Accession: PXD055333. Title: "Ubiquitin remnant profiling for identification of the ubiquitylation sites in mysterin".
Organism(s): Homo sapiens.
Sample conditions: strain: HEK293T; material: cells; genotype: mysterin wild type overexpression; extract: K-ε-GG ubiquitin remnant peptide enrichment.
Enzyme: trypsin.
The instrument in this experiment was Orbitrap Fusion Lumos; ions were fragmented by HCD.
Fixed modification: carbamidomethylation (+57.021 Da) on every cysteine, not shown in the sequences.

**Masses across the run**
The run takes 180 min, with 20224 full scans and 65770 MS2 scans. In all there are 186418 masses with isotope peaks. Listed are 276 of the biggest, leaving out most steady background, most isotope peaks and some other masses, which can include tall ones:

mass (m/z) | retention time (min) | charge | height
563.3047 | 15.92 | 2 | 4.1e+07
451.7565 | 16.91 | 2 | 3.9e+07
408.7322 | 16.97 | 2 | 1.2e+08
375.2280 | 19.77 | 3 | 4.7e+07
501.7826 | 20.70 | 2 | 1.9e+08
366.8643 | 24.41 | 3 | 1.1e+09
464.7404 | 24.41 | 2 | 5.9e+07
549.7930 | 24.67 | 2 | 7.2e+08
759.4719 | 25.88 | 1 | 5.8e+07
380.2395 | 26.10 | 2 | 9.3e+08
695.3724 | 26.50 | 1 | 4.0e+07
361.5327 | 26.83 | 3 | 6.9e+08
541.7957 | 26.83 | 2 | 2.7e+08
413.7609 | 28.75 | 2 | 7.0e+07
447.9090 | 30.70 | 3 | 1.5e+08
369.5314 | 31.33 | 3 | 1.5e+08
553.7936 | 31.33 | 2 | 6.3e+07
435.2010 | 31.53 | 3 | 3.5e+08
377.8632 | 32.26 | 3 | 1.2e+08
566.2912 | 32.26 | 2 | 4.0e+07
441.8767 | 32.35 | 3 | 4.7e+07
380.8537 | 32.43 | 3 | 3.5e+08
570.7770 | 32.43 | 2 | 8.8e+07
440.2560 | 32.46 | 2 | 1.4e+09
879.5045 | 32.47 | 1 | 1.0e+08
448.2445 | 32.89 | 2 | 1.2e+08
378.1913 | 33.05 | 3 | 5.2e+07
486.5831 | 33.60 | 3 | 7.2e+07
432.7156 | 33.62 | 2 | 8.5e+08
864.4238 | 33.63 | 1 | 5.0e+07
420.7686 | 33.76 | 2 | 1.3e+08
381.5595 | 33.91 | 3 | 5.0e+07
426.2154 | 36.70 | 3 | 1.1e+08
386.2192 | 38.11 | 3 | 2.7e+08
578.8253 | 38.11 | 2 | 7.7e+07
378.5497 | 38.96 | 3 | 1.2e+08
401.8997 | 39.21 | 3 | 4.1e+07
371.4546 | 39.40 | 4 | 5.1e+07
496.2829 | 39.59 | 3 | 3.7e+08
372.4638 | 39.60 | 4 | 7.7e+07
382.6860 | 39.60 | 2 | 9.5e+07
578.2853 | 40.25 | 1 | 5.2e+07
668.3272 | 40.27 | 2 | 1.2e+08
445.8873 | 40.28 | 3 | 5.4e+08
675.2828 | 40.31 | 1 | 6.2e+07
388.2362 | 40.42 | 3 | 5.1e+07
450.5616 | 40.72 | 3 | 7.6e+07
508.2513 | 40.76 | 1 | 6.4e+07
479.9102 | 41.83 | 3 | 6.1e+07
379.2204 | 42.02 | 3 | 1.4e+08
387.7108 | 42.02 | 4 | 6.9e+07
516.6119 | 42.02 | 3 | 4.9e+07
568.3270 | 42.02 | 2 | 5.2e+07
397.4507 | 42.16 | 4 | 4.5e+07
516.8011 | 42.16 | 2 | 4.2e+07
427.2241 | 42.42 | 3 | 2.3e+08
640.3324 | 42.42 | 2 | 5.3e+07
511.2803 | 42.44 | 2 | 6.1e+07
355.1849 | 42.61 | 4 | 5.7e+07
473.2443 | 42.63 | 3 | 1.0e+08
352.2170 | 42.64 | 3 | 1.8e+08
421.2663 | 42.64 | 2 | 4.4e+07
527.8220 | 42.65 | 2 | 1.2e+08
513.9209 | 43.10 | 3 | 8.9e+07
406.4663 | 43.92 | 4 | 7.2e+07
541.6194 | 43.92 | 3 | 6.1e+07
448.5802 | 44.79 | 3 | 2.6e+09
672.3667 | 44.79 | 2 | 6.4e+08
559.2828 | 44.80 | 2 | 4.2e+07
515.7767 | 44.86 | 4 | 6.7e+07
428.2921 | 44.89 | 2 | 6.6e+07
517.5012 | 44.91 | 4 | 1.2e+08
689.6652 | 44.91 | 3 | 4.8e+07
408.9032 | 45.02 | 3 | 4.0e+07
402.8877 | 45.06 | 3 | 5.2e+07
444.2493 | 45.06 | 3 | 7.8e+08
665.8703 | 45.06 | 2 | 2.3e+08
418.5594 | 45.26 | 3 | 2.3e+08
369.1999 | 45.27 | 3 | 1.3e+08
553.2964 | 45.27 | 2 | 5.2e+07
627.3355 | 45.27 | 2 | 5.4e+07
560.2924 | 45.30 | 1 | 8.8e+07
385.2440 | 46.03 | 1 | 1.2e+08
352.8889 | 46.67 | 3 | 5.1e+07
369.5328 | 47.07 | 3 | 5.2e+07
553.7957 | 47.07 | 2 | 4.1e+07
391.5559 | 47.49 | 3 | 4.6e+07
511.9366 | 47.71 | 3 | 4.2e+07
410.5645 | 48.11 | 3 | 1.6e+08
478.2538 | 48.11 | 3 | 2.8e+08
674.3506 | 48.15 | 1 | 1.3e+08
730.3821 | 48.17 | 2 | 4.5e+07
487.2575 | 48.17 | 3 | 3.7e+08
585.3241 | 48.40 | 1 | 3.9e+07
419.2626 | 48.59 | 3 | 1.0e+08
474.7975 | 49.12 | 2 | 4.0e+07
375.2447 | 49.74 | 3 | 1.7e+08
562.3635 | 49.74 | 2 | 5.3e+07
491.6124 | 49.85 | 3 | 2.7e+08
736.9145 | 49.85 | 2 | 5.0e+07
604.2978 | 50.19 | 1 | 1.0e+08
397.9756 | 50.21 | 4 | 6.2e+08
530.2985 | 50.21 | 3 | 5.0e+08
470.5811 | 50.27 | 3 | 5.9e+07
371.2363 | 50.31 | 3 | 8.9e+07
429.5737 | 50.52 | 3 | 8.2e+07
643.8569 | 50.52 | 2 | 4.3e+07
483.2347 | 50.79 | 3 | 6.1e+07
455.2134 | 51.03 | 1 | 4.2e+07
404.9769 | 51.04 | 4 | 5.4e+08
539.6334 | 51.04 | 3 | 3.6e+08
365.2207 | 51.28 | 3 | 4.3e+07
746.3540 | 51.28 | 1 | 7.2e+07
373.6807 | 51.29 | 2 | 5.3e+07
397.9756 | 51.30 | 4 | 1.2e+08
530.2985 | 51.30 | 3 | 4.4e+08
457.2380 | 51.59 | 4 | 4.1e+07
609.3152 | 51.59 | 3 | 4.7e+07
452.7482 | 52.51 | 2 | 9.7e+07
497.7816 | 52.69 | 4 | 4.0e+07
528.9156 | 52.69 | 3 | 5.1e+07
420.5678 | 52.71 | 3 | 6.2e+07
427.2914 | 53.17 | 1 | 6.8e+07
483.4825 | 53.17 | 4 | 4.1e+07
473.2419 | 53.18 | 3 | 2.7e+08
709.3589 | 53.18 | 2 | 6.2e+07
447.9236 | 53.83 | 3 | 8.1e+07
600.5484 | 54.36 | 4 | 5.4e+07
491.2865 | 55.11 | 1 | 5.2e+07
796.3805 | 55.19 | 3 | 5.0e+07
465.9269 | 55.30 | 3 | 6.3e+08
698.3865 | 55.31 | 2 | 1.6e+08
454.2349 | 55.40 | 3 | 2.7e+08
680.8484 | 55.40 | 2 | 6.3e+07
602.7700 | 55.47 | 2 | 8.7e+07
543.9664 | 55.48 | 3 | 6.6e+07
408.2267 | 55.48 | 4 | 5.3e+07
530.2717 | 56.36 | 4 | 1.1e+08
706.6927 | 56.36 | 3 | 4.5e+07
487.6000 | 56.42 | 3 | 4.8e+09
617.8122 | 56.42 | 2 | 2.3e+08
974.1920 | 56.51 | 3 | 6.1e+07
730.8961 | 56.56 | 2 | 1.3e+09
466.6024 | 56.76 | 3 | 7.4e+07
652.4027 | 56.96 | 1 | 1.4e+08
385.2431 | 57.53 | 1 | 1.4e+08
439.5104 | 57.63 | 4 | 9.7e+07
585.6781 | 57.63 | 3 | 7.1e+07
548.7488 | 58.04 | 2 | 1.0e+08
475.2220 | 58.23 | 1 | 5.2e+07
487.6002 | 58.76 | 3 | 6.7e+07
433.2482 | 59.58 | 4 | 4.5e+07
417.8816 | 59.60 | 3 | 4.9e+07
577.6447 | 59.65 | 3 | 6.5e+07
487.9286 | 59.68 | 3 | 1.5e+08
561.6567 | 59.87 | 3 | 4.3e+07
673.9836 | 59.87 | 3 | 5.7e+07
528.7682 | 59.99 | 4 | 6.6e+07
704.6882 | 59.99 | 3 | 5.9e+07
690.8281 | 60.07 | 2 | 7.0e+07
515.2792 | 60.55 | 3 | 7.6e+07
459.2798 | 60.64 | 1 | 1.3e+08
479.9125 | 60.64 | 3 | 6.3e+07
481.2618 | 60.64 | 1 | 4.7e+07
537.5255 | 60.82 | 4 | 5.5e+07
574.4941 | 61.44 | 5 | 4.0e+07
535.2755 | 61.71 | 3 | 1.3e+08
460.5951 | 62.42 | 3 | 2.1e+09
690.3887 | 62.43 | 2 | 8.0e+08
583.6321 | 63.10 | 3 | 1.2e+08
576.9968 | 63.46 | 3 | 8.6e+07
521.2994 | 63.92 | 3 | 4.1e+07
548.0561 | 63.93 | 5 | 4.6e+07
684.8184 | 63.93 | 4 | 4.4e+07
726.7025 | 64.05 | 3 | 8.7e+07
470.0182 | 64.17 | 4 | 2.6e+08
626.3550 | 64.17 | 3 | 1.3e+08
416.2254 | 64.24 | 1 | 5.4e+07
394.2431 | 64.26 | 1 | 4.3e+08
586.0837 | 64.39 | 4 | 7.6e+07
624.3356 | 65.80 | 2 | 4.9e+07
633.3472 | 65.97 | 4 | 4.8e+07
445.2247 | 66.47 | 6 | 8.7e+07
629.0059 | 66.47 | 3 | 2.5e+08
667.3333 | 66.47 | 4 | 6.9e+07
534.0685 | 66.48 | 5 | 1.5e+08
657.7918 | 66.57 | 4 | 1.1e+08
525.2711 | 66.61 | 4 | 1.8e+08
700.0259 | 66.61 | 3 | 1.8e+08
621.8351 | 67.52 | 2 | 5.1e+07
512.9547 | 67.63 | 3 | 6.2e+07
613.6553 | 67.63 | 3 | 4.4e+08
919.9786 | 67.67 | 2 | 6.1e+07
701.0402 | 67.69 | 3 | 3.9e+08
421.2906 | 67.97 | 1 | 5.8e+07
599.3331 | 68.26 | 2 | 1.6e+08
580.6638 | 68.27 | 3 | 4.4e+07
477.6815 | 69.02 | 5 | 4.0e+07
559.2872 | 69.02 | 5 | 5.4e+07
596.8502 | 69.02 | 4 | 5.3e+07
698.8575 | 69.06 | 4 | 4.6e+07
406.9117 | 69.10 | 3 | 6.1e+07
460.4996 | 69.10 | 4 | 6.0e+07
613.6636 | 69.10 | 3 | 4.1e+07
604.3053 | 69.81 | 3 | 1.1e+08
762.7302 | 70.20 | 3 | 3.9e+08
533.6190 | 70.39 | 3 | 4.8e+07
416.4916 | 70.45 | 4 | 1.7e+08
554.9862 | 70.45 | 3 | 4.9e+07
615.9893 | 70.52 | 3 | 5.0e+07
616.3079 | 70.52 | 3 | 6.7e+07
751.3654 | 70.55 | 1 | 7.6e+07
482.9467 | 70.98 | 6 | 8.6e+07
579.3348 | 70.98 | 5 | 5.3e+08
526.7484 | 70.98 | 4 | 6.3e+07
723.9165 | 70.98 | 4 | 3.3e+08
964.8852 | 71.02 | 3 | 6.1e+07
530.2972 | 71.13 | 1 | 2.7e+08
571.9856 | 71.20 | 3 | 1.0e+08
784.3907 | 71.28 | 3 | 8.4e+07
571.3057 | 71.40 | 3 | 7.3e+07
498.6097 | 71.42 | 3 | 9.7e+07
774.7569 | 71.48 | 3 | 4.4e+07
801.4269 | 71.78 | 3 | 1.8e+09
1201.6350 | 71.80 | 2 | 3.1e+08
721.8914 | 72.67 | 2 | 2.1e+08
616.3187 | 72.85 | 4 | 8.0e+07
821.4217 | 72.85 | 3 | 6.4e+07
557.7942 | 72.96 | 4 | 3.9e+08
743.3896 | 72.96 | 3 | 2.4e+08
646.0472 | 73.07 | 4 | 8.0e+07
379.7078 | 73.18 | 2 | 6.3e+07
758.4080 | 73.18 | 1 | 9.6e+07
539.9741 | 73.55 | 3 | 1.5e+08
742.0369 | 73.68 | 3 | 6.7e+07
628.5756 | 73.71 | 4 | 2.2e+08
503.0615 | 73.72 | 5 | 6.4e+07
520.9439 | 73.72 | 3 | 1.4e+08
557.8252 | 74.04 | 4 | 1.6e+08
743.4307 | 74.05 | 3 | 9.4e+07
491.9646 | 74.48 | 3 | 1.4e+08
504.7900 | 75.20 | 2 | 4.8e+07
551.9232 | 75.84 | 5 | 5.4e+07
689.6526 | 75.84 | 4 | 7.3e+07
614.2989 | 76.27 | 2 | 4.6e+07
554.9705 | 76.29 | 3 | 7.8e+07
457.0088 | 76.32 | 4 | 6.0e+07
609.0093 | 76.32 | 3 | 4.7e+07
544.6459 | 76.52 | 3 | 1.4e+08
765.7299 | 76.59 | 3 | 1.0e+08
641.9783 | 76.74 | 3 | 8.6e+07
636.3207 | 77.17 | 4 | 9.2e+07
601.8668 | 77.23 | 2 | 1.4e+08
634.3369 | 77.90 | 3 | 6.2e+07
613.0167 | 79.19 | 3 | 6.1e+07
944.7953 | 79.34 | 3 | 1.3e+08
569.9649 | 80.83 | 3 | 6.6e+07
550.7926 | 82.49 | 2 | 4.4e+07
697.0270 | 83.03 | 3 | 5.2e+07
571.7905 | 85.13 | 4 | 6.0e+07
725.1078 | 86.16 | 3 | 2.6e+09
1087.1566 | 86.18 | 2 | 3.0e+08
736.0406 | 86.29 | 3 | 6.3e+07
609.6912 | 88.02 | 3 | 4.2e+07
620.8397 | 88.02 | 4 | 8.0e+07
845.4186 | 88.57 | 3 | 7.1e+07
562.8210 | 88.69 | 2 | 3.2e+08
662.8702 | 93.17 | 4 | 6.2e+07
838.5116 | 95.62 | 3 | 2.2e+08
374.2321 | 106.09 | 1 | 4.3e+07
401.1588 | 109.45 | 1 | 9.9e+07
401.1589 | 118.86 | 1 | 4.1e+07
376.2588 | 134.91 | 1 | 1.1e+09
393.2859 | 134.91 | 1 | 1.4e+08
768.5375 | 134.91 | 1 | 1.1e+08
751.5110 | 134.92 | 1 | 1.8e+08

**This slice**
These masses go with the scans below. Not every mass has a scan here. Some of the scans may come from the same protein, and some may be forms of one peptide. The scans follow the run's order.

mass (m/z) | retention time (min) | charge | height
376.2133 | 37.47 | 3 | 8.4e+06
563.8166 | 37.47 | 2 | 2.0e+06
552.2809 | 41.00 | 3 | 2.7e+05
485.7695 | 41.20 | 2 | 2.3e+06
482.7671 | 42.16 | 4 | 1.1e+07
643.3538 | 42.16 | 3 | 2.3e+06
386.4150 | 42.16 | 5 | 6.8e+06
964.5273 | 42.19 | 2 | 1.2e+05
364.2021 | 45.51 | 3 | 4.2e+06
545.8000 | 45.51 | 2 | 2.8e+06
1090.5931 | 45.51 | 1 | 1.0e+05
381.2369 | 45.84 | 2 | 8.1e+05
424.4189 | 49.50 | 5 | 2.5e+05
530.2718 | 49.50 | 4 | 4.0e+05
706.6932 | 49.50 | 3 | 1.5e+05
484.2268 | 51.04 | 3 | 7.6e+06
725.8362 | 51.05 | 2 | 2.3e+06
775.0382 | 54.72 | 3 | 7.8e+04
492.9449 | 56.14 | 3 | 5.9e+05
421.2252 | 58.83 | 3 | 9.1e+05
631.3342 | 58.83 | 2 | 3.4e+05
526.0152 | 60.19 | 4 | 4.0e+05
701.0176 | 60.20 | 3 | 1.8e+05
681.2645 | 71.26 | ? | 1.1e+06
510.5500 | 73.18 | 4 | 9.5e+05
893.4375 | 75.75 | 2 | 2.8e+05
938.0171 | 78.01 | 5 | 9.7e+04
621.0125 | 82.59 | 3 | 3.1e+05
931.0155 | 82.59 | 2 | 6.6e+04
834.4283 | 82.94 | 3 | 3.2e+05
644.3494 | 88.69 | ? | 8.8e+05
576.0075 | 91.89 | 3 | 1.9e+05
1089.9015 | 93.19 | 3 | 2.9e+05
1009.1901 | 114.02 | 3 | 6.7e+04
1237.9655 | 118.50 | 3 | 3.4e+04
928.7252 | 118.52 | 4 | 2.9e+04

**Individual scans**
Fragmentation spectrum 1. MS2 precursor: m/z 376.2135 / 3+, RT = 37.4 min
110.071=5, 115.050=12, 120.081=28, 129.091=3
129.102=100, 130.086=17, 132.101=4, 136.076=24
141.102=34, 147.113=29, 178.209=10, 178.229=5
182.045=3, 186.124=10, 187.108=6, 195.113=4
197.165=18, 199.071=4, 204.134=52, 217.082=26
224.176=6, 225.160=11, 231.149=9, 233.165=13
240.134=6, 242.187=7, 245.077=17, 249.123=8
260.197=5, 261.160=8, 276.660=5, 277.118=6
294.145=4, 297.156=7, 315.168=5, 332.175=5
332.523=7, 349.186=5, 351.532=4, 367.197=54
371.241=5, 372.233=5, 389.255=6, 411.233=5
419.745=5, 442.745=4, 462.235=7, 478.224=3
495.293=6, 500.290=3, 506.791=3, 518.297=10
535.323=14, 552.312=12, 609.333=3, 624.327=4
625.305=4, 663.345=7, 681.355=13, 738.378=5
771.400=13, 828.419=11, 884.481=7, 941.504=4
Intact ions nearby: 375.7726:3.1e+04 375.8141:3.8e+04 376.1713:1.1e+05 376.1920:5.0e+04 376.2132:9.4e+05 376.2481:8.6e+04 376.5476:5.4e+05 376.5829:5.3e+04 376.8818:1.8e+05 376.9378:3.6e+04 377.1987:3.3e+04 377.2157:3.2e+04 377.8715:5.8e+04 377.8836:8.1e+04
ID: KLFEK(gg)YGK 0.99
Protein: Non-POU domain-containing octamer-binding protein (NONO, Q15233)
Fragment ions:
147.113 → y1
204.134 → y2
367.197 → y3
609.333 → y4
738.378 → y5
242.187 → b2
389.255 → b3
518.297 → b4
129.102 → y1-H2O
130.086 → y1-NH3
187.108 → y2-NH3
349.186 → y3-H2O
224.176 → b2-H2O
225.160 → b2-NH3
371.241 → b3-H2O
186.124 → b3-H2O^2
500.290 → b4-H2O
120.081 → immonium F
136.076 → immonium Y

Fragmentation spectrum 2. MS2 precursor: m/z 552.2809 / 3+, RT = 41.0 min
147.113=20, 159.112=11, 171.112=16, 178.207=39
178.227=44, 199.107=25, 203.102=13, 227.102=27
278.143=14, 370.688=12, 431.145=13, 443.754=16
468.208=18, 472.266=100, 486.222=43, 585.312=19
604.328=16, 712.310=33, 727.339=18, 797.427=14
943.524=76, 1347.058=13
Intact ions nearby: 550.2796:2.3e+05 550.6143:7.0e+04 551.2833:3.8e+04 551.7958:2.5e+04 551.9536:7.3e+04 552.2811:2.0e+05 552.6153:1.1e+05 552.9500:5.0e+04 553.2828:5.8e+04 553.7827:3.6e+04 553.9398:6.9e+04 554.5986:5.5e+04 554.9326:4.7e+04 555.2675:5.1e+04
ID: TPEASPEPK(gg)DQTLK 0.90
Protein: 26S proteasome non-ATPase regulatory subunit 1 (PSMD1, Q99460)
Fragment ions:
147.113 → y1
604.328 → y5
943.524 → y7
472.266 → y7^2
585.312 → y9^2
199.107 → b2
486.222 → b5
712.310 → b7
468.208 → b5-H2O
171.112 → a2
227.102 → internal-PE

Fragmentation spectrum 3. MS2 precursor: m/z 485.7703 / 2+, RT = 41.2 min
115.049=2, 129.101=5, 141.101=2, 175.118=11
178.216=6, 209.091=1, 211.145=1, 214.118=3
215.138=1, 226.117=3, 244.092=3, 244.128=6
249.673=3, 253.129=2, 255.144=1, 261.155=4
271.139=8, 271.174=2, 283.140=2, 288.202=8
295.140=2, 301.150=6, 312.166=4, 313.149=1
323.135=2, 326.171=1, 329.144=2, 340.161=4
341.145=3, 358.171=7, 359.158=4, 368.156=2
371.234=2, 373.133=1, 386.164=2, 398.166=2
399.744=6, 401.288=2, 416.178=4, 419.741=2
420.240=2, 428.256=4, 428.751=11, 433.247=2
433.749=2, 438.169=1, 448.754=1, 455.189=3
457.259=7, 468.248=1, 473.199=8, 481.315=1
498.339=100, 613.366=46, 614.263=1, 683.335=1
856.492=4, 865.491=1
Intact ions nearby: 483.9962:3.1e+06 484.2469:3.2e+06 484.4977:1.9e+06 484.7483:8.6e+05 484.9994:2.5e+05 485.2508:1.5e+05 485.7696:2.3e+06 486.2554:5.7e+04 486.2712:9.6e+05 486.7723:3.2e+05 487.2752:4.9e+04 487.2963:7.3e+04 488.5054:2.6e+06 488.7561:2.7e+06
ID: DK(gg)DPILR 0.99
Protein: 26S proteasome non-ATPase regulatory subunit 1 (PSMD1, Q99460)
Fragment ions:
175.118 → y1
288.202 → y2
401.288 → y3
498.339 → y4
249.673 → y4^2
613.366 → y5
428.256 → y6^2
358.171 → b2
473.199 → b3
683.335 → b5
271.174 → y2-NH3
481.315 → y4-NH3
419.741 → y6-NH3^2
340.161 → b2-H2O
341.145 → b2-NH3
455.189 → b3-H2O
211.145 → internal-PI
326.171 → internal-DPI
420.240 → y6-NH3^2+i

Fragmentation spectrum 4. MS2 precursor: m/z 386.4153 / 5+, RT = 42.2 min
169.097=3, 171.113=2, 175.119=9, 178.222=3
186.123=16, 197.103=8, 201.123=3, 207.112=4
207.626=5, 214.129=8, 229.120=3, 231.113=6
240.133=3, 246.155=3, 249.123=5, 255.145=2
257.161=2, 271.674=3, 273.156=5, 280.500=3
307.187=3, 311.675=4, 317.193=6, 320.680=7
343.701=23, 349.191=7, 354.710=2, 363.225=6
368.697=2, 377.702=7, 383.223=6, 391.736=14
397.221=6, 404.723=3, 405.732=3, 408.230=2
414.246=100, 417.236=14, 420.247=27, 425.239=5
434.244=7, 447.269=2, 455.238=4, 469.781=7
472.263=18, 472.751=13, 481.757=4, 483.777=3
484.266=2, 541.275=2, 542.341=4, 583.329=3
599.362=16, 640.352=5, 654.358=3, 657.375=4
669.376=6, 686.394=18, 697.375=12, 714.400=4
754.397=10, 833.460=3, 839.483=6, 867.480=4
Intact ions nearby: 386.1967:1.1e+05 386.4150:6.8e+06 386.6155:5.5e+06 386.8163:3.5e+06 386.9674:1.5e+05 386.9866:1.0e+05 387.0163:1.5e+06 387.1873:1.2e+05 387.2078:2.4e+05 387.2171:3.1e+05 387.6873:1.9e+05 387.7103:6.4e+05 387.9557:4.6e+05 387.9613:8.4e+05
ID: GRPSGK(gg)GIVEFSGKPAAR 0.99
Protein: Non-POU domain-containing octamer-binding protein (NONO, Q15233)
Fragment ions:
175.119 → y1
246.155 → y2
317.193 → y3
414.246 → y4
207.626 → y4^2
542.341 → y5
271.674 → y5^2
599.362 → y6
686.394 → y7
343.701 → y7^2
833.460 → y8
417.236 → y8^2
481.757 → y9^2
214.129 → b2
455.238 → b5
697.375 → b6
349.191 → b6^2
754.397 → b7
377.702 → b7^2
867.480 → b8
434.244 → b8^2
483.777 → b9^2
397.221 → y4-NH3
408.230 → y8-H2O^2
472.751 → y9-H2O^2
197.103 → b2-NH3
368.697 → b7-H2O^2
425.239 → b8-H2O^2
669.376 → a6
839.483 → a8
169.097 → internal-PA
171.113 → internal-GI
186.123 → internal-GK
201.123 → internal-VE-CO
229.120 → internal-VE
240.133 → internal-PAA
255.145 → internal-SGK-H2O
273.156 → internal-SGK
541.275 → internal-PSGK(gg)G
654.358 → internal-PSGK(gg)GI

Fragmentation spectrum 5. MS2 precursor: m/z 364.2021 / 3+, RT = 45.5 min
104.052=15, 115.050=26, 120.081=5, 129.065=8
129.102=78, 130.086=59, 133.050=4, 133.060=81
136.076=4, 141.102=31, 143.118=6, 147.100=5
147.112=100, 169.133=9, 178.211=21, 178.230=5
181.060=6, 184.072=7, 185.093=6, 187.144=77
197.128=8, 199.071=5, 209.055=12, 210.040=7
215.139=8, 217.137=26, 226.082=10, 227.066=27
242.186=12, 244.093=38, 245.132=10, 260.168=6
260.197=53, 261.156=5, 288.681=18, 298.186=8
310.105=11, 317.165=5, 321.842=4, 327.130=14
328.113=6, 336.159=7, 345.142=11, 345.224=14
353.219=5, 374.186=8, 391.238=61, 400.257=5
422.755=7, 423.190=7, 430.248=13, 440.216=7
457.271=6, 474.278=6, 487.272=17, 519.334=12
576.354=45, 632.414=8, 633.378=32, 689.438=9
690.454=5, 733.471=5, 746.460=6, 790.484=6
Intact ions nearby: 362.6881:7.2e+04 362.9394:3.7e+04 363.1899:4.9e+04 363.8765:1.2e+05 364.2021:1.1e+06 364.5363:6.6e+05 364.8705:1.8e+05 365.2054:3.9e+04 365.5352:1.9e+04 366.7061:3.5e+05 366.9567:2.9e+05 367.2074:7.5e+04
ID: DQTLK(gg)MIK 0.99
Protein: 26S proteasome non-ATPase regulatory subunit 1 (PSMD1, Q99460)
Fragment ions:
147.112 → y1
260.197 → y2
391.238 → y3
633.378 → y4
746.460 → y5
244.093 → b2
345.142 → b3
129.102 → y1-H2O
130.086 → y1-NH3
242.186 → y2-H2O
226.082 → b2-H2O
227.066 → b2-NH3
327.130 → b3-H2O
328.113 → b3-NH3
440.216 → b4-H2O
487.272 → internal-LK(gg)M
104.052 → immonium M

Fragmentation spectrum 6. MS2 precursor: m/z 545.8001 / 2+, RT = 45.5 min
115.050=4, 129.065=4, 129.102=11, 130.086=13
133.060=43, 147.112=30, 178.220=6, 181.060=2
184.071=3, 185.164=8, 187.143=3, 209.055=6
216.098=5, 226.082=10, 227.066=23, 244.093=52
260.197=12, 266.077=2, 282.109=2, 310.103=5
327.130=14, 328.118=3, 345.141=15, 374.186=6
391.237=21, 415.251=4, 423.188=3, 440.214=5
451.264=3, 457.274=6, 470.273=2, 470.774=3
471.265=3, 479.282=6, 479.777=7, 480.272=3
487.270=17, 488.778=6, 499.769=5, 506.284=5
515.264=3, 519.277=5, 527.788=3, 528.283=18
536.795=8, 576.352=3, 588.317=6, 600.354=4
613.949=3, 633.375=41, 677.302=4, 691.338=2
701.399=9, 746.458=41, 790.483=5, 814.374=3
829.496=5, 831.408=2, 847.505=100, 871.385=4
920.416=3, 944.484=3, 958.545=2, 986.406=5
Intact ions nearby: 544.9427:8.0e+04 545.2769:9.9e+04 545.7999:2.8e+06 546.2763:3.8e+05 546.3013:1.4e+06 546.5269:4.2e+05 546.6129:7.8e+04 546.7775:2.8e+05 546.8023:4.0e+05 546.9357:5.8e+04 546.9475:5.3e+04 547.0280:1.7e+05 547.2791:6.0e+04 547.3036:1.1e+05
The same neutral mass as scan 5, in a different charge state and at about the same time. The peaks in common include that scan's b2, b3, y1, y2, y3, y4 and y5.
ID: DQTLK(gg)MIK 0.99
Protein: 26S proteasome non-ATPase regulatory subunit 1 (PSMD1, Q99460)
Fragment ions:
147.112 → y1
260.197 → y2
391.237 → y3
633.375 → y4
746.458 → y5
847.505 → y6
244.093 → b2
345.141 → b3
831.408 → b6
944.484 → b7
129.102 → y1-H2O
130.086 → y1-NH3
829.496 → y6-H2O
415.251 → y6-H2O^2
958.545 → y7-NH3
479.282 → y7-H2O^2
479.777 → y7-NH3^2
226.082 → b2-H2O
227.066 → b2-NH3
327.130 → b3-H2O
440.214 → b4-H2O
814.374 → b6-NH3
216.098 → a2
536.795 → precursor-H2O^2
374.186 → internal-K(gg)M
457.274 → internal-TLK(gg)
487.270 → internal-LK(gg)M
588.317 → internal-TLK(gg)M
600.354 → internal-LK(gg)MI

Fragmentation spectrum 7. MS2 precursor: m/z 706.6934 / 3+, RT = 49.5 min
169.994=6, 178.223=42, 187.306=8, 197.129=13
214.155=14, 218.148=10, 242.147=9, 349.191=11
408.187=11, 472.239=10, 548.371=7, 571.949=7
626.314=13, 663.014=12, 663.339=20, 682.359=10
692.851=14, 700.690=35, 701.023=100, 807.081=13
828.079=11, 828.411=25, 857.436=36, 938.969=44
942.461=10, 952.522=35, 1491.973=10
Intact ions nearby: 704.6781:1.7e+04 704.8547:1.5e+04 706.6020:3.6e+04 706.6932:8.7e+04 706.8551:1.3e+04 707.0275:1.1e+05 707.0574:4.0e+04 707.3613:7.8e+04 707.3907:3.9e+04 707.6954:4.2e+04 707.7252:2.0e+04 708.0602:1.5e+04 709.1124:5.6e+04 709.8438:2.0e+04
ID: QLYSK(gg)VINDKHDDVMAK 0.90
Protein: 26S proteasome non-ATPase regulatory subunit 1 (PSMD1, Q99460)
Fragment ions:
218.148 → y2
349.191 → y3
408.187 → y7^2
472.239 → y8^2
692.851 → y12^2
857.436 → y14^2
938.969 → y15^2
626.314 → y15^3
242.147 → b2
942.461 → b15-NH3^2
214.155 → a2
700.690 → precursor-H2O^3
701.023 → precursor-NH3^3

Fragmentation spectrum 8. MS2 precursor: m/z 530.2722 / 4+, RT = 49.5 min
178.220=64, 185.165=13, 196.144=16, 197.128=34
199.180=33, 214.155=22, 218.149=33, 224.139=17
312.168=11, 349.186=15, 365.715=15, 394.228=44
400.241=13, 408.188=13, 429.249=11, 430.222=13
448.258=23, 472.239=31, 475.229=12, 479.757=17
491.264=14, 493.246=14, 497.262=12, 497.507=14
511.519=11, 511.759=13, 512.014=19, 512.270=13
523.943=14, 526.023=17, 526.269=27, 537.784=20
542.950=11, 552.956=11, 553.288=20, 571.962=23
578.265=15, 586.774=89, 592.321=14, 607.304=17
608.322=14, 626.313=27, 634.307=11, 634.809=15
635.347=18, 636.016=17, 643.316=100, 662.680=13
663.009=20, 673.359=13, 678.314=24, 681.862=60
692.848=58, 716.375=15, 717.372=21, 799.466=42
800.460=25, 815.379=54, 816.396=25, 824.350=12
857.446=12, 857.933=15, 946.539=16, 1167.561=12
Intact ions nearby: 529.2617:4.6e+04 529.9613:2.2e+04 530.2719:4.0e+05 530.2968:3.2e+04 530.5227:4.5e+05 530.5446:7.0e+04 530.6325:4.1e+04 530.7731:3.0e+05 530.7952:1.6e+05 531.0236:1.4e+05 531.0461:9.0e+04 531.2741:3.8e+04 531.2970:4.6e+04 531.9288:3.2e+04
The same neutral mass as scan 7, at another charge and at about the same time. Recurring here: that scan's y2, y3, y7^2, y8^2, y12^2, y14^2 and y15^3.
ID: QLYSK(gg)VINDKHDDVMAK 0.99
Protein: 26S proteasome non-ATPase regulatory subunit 1 (PSMD1, Q99460)
Fragment ions:
218.149 → y2
349.186 → y3
448.258 → y4
678.314 → y6
815.379 → y7
408.188 → y7^2
472.239 → y8^2
586.774 → y10^2
643.316 → y11^2
692.848 → y12^2
542.950 → y13^3
857.446 → y14^2
571.962 → y14^3
626.313 → y15^3
946.539 → b7
634.307 → b15^3
578.265 → y10-NH3^2
634.809 → y11-NH3^2
224.139 → b2-H2O
716.375 → b5-H2O
214.155 → a2
526.023 → precursor-NH3^4
429.249 → internal-SK(gg)V
526.269 → precursor-NH3^4+i

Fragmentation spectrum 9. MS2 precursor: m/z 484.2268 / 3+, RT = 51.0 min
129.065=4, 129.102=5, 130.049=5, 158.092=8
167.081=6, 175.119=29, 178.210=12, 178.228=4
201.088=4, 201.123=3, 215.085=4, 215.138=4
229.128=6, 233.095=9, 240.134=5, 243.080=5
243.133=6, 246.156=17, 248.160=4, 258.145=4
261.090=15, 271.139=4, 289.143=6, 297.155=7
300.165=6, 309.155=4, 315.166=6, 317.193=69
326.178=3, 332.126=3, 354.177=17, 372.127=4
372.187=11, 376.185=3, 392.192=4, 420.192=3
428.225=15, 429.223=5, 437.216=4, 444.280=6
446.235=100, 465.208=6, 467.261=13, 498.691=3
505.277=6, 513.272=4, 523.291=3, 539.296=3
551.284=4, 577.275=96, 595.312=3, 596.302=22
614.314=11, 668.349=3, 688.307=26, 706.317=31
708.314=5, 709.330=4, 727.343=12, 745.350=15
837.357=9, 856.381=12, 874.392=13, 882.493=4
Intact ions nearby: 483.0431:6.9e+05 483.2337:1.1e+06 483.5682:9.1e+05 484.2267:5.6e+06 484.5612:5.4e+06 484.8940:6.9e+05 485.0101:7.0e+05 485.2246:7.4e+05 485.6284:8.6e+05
ID: EK(gg)LEMEMEAAR 0.99
Protein: Non-POU domain-containing octamer-binding protein (NONO, Q15233)
Fragment ions:
175.119 → y1
246.156 → y2
317.193 → y3
446.235 → y4
577.275 → y5
289.143 → y5^2
706.317 → y6
837.357 → y7
372.187 → b2
614.314 → b4
745.350 → b5
874.392 → b6
158.092 → y1-NH3
229.128 → y2-NH3
300.165 → y3-NH3
428.225 → y4-H2O
688.307 → y6-H2O
354.177 → b2-H2O
467.261 → b3-H2O
596.302 → b4-H2O
727.343 → b5-H2O
856.381 → b6-H2O
201.088 → internal-EA
215.138 → internal-LE-CO
233.095 → internal-EM-CO
243.080 → internal-EM-H2O
243.133 → internal-LE
261.090 → internal-EM
332.126 → internal-MEA

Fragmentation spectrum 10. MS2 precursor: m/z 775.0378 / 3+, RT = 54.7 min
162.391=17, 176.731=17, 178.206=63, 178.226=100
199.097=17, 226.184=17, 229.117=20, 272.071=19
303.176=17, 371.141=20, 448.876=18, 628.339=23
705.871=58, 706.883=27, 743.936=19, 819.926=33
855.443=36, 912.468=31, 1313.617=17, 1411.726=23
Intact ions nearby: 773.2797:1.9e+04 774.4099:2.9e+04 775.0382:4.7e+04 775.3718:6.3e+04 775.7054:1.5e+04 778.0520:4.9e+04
ID: (pyro)-QCVENADLPEGEK(gg)KPIDQR 0.45; alternatively (pyro)-QCVENADLPEGEKK(gg)PIDQR 0.45
Too few site-determining ions to place the modification firmly.
Protein: 26S proteasome non-ATPase regulatory subunit 1 (PSMD1, Q99460)
Fragment ions (first sequence):
303.176 → y2
628.339 → y5
705.871 → y11^2
819.926 → y13^2
855.443 → y14^2
912.468 → y15^2
272.071 → b2
371.141 → b3

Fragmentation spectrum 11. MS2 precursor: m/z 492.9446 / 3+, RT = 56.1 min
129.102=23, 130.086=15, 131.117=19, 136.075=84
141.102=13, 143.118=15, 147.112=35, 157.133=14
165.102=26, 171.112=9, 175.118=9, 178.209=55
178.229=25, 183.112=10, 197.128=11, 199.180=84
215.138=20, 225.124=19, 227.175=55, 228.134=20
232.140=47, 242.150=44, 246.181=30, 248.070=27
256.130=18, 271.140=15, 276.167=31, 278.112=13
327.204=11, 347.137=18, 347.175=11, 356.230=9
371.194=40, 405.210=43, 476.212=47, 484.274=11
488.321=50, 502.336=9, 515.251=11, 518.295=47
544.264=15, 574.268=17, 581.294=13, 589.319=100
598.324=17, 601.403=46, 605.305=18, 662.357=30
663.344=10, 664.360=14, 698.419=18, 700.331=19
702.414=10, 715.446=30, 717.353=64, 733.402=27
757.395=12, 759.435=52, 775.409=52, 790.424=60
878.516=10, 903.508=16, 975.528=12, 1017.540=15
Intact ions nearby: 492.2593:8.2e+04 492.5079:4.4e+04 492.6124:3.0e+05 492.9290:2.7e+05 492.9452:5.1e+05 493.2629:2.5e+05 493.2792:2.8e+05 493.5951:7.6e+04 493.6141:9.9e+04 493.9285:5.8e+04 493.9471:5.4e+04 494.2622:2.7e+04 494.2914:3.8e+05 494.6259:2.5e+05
ID: YK(gg)QAIGIALETR 0.99
Protein: 26S proteasome non-ATPase regulatory subunit 1 (PSMD1, Q99460)
Fragment ions:
175.118 → y1
276.167 → y2
405.210 → y3
518.295 → y4
589.319 → y5
702.414 → y6
759.435 → y7
605.305 → b4
775.409 → b6
757.395 → b6-H2O
242.150 → internal-AIG
136.075 → immonium Y

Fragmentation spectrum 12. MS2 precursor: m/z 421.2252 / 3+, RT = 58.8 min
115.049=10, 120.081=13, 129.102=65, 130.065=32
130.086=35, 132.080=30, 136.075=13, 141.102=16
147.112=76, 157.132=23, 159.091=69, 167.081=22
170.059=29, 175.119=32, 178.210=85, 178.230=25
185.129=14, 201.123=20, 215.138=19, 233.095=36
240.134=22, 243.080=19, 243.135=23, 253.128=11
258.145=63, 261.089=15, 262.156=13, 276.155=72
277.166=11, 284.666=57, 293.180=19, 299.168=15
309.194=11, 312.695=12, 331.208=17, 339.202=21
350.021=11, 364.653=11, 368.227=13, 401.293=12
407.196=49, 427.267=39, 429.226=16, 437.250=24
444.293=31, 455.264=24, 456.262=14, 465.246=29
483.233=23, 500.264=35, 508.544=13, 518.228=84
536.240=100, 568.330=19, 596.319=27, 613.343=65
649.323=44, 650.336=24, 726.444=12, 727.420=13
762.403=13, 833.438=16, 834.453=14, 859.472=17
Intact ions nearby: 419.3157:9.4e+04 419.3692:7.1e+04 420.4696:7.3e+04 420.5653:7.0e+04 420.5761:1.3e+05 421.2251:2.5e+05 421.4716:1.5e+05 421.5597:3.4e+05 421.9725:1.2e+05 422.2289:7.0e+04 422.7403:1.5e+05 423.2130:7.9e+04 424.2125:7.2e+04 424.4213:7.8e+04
ID: WK(gg)ALIEMEK 0.99
Protein: Non-POU domain-containing octamer-binding protein (NONO, Q15233)
Fragment ions:
147.112 → y1
276.155 → y2
407.196 → y3
536.240 → y4
649.323 → y5
762.403 → y6
833.438 → y7
429.226 → b2
500.264 → b3
613.343 → b4
726.444 → b5
129.102 → y1-H2O
130.086 → y1-NH3
258.145 → y2-H2O
518.228 → y4-H2O
483.233 → b3-NH3
596.319 → b4-NH3
157.132 → internal-AL-CO
185.129 → internal-AL
215.138 → internal-IE-CO
233.095 → internal-EM-CO
243.080 → internal-EM-H2O
243.135 → internal-IE
261.089 → internal-EM
427.267 → internal-K(gg)AL
159.091 → immonium W

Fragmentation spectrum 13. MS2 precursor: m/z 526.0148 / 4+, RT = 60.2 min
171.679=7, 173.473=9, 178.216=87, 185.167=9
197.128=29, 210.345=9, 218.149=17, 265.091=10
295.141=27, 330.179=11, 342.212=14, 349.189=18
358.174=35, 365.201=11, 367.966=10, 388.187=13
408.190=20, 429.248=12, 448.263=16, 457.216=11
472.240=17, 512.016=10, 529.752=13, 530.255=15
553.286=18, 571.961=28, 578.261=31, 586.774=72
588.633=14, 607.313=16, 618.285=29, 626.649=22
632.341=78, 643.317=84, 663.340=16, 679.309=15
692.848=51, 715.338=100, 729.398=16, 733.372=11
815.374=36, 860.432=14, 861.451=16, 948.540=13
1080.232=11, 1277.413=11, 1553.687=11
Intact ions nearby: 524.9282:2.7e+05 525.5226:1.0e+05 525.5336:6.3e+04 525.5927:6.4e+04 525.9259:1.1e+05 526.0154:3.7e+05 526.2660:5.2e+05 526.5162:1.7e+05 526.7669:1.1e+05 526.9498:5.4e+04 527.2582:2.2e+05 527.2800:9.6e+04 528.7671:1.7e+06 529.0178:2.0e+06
Compared with scan 7, the neutral mass is about 17.03 Da lighter. The peaks in common include that scan's y2, y3, y7^2, y8^2 and y12^2.
ID: (pyro)-QLYSK(gg)VINDKHDDVMAK 0.99
Protein: 26S proteasome non-ATPase regulatory subunit 1 (PSMD1, Q99460)
Fragment ions:
218.149 → y2
349.189 → y3
448.263 → y4
815.374 → y7
408.190 → y7^2
472.240 → y8^2
529.752 → y9^2
586.774 → y10^2
643.317 → y11^2
692.848 → y12^2
571.961 → y14^3
388.187 → b3
578.261 → y10-NH3^2
457.216 → b4-H2O
197.128 → a2
358.174 → internal-NDK
429.248 → internal-SK(gg)V
530.255 → y9^2+i

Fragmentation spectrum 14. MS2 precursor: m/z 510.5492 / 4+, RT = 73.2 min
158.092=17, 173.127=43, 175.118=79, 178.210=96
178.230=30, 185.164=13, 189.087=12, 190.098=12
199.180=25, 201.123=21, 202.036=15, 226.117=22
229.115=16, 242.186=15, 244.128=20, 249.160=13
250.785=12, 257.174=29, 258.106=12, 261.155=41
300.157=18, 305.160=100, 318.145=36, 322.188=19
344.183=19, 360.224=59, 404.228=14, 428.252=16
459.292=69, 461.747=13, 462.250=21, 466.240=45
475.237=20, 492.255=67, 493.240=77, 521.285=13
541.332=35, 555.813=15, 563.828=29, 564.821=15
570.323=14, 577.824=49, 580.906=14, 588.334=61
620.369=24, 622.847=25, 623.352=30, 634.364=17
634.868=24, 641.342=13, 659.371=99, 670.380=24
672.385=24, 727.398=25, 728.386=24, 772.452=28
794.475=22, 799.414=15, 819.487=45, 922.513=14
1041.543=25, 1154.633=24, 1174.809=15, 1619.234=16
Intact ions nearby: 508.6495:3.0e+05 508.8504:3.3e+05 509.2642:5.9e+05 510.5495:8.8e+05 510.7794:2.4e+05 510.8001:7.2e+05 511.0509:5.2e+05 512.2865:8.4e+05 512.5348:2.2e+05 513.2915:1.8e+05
ID: LKDAIEEK(gg)IIIAEVVNK 0.99
Protein: Unconventional myosin-Ib (MYO1B, O43795)
Fragment ions:
261.155 → y2
360.224 → y3
459.292 → y4
588.334 → y5
659.371 → y6
772.452 → y7
242.186 → b2
428.252 → b4
541.332 → b5
670.380 → b6
799.414 → b7
521.285 → b8^2
1154.633 → b9
577.824 → b9^2
634.364 → b10^2
244.128 → y2-NH3
570.323 → y5-H2O
300.157 → internal-DAI
634.868 → b10^2+i

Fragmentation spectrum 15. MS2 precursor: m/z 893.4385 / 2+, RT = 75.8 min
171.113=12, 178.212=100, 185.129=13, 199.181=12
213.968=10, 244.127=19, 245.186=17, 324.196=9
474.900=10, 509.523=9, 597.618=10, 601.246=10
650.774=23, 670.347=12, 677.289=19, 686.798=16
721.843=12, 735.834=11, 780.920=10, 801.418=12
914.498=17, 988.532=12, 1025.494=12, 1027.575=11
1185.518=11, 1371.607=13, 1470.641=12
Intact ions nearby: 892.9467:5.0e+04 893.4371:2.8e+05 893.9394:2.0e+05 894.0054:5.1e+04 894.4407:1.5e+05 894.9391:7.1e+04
ID: GLADKQGPEECDAVALL 0.99
Protein: Uncharacterized protein CXorf38 (CXorf38, Q8TB03)
Fragment ions:
245.186 → y2
171.113 → b2
670.347 → b7
1025.494 → b10
1185.518 → b11
650.774 → b12^2
1371.607 → b13
1470.641 → b14
735.834 → b14^2
677.289 → b13-H2O^2

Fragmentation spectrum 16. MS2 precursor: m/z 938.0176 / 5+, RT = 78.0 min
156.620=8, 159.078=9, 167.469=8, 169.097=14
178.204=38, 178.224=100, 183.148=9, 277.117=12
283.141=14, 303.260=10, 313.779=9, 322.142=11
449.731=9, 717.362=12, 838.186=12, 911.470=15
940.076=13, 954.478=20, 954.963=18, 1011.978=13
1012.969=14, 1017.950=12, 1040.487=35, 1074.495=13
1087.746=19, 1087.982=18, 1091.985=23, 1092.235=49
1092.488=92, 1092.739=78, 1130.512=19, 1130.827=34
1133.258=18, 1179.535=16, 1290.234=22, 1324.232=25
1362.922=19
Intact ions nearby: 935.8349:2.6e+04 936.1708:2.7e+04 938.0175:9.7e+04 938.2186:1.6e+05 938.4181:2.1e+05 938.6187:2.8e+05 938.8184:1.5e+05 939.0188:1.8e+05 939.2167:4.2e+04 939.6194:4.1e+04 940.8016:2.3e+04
ID: unassigned

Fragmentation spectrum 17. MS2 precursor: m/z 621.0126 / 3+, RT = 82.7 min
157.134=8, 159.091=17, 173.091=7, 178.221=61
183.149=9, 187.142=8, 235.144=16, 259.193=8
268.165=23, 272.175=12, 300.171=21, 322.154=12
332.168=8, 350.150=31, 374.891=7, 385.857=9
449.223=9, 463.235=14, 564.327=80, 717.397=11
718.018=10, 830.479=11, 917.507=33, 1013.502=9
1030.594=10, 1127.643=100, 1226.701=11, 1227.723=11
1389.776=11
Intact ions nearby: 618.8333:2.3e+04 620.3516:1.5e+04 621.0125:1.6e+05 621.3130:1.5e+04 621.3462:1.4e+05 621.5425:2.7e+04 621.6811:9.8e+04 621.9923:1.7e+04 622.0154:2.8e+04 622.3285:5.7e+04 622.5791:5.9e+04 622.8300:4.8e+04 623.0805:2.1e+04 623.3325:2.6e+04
ID: ATLWYVPLSLK(gg)NVDK 0.95; alternatively ATLWYVPLSLKNVDK(gg) 0.05
Too few site-determining ions to place the modification firmly.
Protein: Cytosolic acyl coenzyme A thioester hydrolase (ACOT7, O00154)
Fragment ions (first sequence):
717.397 → y5
830.479 → y6
917.507 → y7
1030.594 → y8
1127.643 → y9
564.327 → y9^2
1226.701 → y10
1389.776 → y11
173.091 → b2
268.165 → b3-H2O
272.175 → internal-LW-CO
300.171 → internal-LW
322.154 → internal-WY-CO
350.150 → internal-WY
449.223 → internal-WYV
463.235 → internal-LWY
159.091 → immonium W

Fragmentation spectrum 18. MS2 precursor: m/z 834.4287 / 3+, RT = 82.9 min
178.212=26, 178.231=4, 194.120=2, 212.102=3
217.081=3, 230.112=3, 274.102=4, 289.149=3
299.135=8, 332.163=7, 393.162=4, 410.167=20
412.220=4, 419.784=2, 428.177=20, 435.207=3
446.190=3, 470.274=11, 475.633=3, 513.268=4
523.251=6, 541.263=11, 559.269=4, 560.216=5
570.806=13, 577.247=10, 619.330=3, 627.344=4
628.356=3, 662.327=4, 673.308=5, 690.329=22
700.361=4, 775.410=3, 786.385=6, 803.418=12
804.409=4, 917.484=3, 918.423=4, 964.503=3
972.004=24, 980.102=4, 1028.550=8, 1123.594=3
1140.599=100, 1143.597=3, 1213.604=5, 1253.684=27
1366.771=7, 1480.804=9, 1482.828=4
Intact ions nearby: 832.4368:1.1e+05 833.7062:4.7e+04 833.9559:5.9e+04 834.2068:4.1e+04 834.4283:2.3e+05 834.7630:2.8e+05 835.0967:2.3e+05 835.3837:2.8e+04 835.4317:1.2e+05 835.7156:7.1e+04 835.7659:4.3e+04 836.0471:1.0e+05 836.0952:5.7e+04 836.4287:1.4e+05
ID: ESGATIPSFMNIIPTK(gg)ETPPTR 0.90
Protein: V-type proton ATPase 116 kDa subunit a 2 (ATP6V0A2, Q9Y487)
Fragment ions:
470.274 → y4
700.361 → y6
1140.599 → y9
570.806 → y9^2
1253.684 → y10
627.344 → y10^2
1366.771 → y11
1480.804 → y12
972.004 → y16^2
1028.550 → y17^2
217.081 → b2
274.102 → b3
446.190 → b5
559.269 → b6
513.268 → y8-H2O^2
428.177 → b5-H2O
541.263 → b6-H2O
212.102 → internal-GAT-H2O
230.112 → internal-GAT
332.163 → internal-PSF
393.162 → internal-FMN
577.247 → internal-PSFMN
690.329 → internal-PSFMNI

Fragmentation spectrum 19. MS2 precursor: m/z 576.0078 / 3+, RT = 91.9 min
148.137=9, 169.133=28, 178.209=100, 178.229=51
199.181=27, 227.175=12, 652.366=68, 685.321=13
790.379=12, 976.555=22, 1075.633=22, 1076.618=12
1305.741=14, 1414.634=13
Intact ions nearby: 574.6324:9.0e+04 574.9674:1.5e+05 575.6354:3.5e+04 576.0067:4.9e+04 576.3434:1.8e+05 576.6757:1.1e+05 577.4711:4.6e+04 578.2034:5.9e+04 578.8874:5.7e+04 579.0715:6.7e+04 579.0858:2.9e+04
ID: LIPVPMVGFK(gg)ELLR 0.90
Protein: Nucleoporin p54 (NUP54, Q7Z3B4)
Fragment ions:
976.555 → y7
1075.633 → y8
652.366 → y10^2
227.175 → b2
199.181 → a2

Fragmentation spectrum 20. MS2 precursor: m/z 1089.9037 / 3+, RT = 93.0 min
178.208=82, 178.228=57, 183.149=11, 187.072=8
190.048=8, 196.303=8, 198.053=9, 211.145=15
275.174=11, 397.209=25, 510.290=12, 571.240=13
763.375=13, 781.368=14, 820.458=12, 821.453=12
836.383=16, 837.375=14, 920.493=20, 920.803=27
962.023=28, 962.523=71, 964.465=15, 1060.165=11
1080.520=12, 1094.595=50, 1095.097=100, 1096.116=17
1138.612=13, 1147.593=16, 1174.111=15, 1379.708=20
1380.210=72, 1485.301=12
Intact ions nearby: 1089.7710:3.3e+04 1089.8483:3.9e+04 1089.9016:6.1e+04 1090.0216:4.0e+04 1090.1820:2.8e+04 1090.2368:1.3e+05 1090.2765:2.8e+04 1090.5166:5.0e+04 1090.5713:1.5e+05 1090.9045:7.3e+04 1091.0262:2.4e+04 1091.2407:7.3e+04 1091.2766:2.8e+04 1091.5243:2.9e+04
ID: ADIPLPEGEASPPAPPLKQVLEMQEQLQK(gg) 0.55; alternatively ADIPLPEGEASPPAPPLK(gg)QVLEMQEQLQK 0.05
Too few site-determining ions to place the modification firmly.
Protein: V-type proton ATPase 116 kDa subunit a 2 (ATP6V0A2, Q9Y487), if the peptide is right
Fragment ions (first sequence):
962.023 → y15^2
1094.595 → y18^2
1379.708 → y24^2
187.072 → b2
397.209 → b4
510.290 → b5
1080.520 → b11
1095.097 → y18^2+i

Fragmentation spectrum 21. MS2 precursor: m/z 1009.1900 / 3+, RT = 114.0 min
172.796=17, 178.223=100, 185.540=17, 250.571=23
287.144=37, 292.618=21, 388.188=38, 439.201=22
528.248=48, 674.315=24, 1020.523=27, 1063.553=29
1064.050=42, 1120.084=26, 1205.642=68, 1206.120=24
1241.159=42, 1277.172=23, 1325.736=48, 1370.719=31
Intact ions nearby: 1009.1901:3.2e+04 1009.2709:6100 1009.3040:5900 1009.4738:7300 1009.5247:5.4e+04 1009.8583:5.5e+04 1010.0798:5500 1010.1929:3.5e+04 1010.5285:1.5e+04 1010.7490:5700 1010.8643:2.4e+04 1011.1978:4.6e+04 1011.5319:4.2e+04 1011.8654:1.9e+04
ID: (ac)-MITSAAGIISLLDEDEPQLK(gg)EFALHK 0.55; alternatively (ac)-MITSAAGIISLLDEDEPQLKEFALHK(gg) 0.05
Too few site-determining ions to place the modification firmly.
Protein: 26S proteasome non-ATPase regulatory subunit 1 (PSMD1, Q99460), if the peptide is right
Fragment ions (first sequence):
1063.553 → y17^2
1120.084 → y18^2
287.144 → b2
388.188 → b3
674.315 → b7
1206.120 → b21^2
528.248 → b5-H2O
1064.050 → y17^2+i

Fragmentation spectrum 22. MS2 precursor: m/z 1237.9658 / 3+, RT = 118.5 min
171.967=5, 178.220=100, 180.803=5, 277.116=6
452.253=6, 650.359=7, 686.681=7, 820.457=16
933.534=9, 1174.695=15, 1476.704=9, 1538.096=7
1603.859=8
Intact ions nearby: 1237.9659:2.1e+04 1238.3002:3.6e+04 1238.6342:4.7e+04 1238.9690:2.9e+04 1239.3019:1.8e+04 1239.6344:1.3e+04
ID: QDVYDLLK(gg)TNLYQDDAVTGEAAGLALGLVM(ox)LGSK 0.60
Protein: 26S proteasome non-ATPase regulatory subunit 1 (PSMD1, Q99460), if the peptide is right
Fragment ions:
650.359 → y6
820.457 → y8
933.534 → y9
1174.695 → y12
1603.859 → y17

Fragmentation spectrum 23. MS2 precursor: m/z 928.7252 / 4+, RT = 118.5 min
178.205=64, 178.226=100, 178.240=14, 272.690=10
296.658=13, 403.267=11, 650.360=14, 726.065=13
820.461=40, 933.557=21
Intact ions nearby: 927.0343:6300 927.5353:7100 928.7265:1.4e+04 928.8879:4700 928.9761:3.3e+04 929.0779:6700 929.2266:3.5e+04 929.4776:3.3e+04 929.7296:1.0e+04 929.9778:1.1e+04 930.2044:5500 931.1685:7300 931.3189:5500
ID: QDVYDLLK(gg)TNLYQDDAVTGEAAGLALGLVM(ox)LGSK 0.60
Protein: 26S proteasome non-ATPase regulatory subunit 1 (PSMD1, Q99460), if the peptide is right
Fragment ions:
650.360 → y6
820.461 → y8
933.557 → y9

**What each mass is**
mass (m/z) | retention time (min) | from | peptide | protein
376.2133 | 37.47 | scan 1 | KLFEK(gg)YGK | NONO
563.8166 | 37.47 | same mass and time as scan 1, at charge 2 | KLFEK(gg)YGK | NONO
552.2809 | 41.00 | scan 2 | TPEASPEPK(gg)DQTLK | PSMD1
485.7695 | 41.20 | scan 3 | DK(gg)DPILR | PSMD1
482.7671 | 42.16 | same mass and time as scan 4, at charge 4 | GRPSGK(gg)GIVEFSGKPAAR | NONO
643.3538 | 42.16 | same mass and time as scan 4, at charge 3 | GRPSGK(gg)GIVEFSGKPAAR | NONO
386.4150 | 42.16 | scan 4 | GRPSGK(gg)GIVEFSGKPAAR | NONO
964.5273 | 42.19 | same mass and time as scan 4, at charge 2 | GRPSGK(gg)GIVEFSGKPAAR | NONO
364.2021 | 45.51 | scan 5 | DQTLK(gg)MIK | PSMD1
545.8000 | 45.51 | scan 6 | DQTLK(gg)MIK | PSMD1
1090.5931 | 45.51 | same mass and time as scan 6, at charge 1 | DQTLK(gg)MIK | PSMD1
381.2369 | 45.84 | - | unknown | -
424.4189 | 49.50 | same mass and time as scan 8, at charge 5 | QLYSK(gg)VINDKHDDVMAK | PSMD1
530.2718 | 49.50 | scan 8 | QLYSK(gg)VINDKHDDVMAK | PSMD1
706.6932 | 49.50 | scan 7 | QLYSK(gg)VINDKHDDVMAK | PSMD1
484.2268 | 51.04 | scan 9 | EK(gg)LEMEMEAAR | NONO
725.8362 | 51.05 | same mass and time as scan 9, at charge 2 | EK(gg)LEMEMEAAR | NONO
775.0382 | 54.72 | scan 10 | (pyro)-QCVENADLPEGEK(gg)KPIDQR (site uncertain) | PSMD1
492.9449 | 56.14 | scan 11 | YK(gg)QAIGIALETR | PSMD1
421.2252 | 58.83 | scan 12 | WK(gg)ALIEMEK | NONO
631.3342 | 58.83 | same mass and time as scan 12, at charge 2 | WK(gg)ALIEMEK | NONO
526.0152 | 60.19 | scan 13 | (pyro)-QLYSK(gg)VINDKHDDVMAK | PSMD1
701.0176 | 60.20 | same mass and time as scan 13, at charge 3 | (pyro)-QLYSK(gg)VINDKHDDVMAK | PSMD1
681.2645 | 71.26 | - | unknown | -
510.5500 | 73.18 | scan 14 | LKDAIEEK(gg)IIIAEVVNK | MYO1B
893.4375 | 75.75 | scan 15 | GLADKQGPEECDAVALL | CXorf38
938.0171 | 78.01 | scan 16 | unknown | -
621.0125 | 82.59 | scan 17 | ATLWYVPLSLK(gg)NVDK (site uncertain) | ACOT7
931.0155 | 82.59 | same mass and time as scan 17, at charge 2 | ATLWYVPLSLK(gg)NVDK (site uncertain) | ACOT7
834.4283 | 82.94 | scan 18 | ESGATIPSFMNIIPTK(gg)ETPPTR | ATP6V0A2
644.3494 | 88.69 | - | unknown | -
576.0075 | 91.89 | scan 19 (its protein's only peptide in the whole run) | LIPVPMVGFK(gg)ELLR | NUP54 (rests on one peptide)
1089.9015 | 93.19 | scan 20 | ADIPLPEGEASPPAPPLKQVLEMQEQLQK(gg) (uncertain) | ATP6V0A2, if the peptide is right
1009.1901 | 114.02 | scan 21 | (ac)-MITSAAGIISLLDEDEPQLK(gg)EFALHK (uncertain) | PSMD1, if the peptide is right
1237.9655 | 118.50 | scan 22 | QDVYDLLK(gg)TNLYQDDAVTGEAAGLALGLVM(ox)LGSK (uncertain) | PSMD1, if the peptide is right
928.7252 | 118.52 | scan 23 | QDVYDLLK(gg)TNLYQDDAVTGEAAGLALGLVM(ox)LGSK (uncertain) | PSMD1, if the peptide is right

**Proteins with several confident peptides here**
- Scans 1, 4, 9 and 12: 4 peptides of Non-POU domain-containing octamer-binding protein (NONO, Q15233). These scans cover residues 92-99, 185-202, 271-279 and 294-304 of its 471 residues.
- Scans 2, 3, 5, 6, 7, 8, 10, 11 and 13: 6 peptides of 26S proteasome non-ATPase regulatory subunit 1 (PSMD1, Q99460). These scans cover residues 111-129, 147-158, 311-327, 573-579 and 711-727 of its 953 residues. Scans 21, 22 and 23 may belong here too.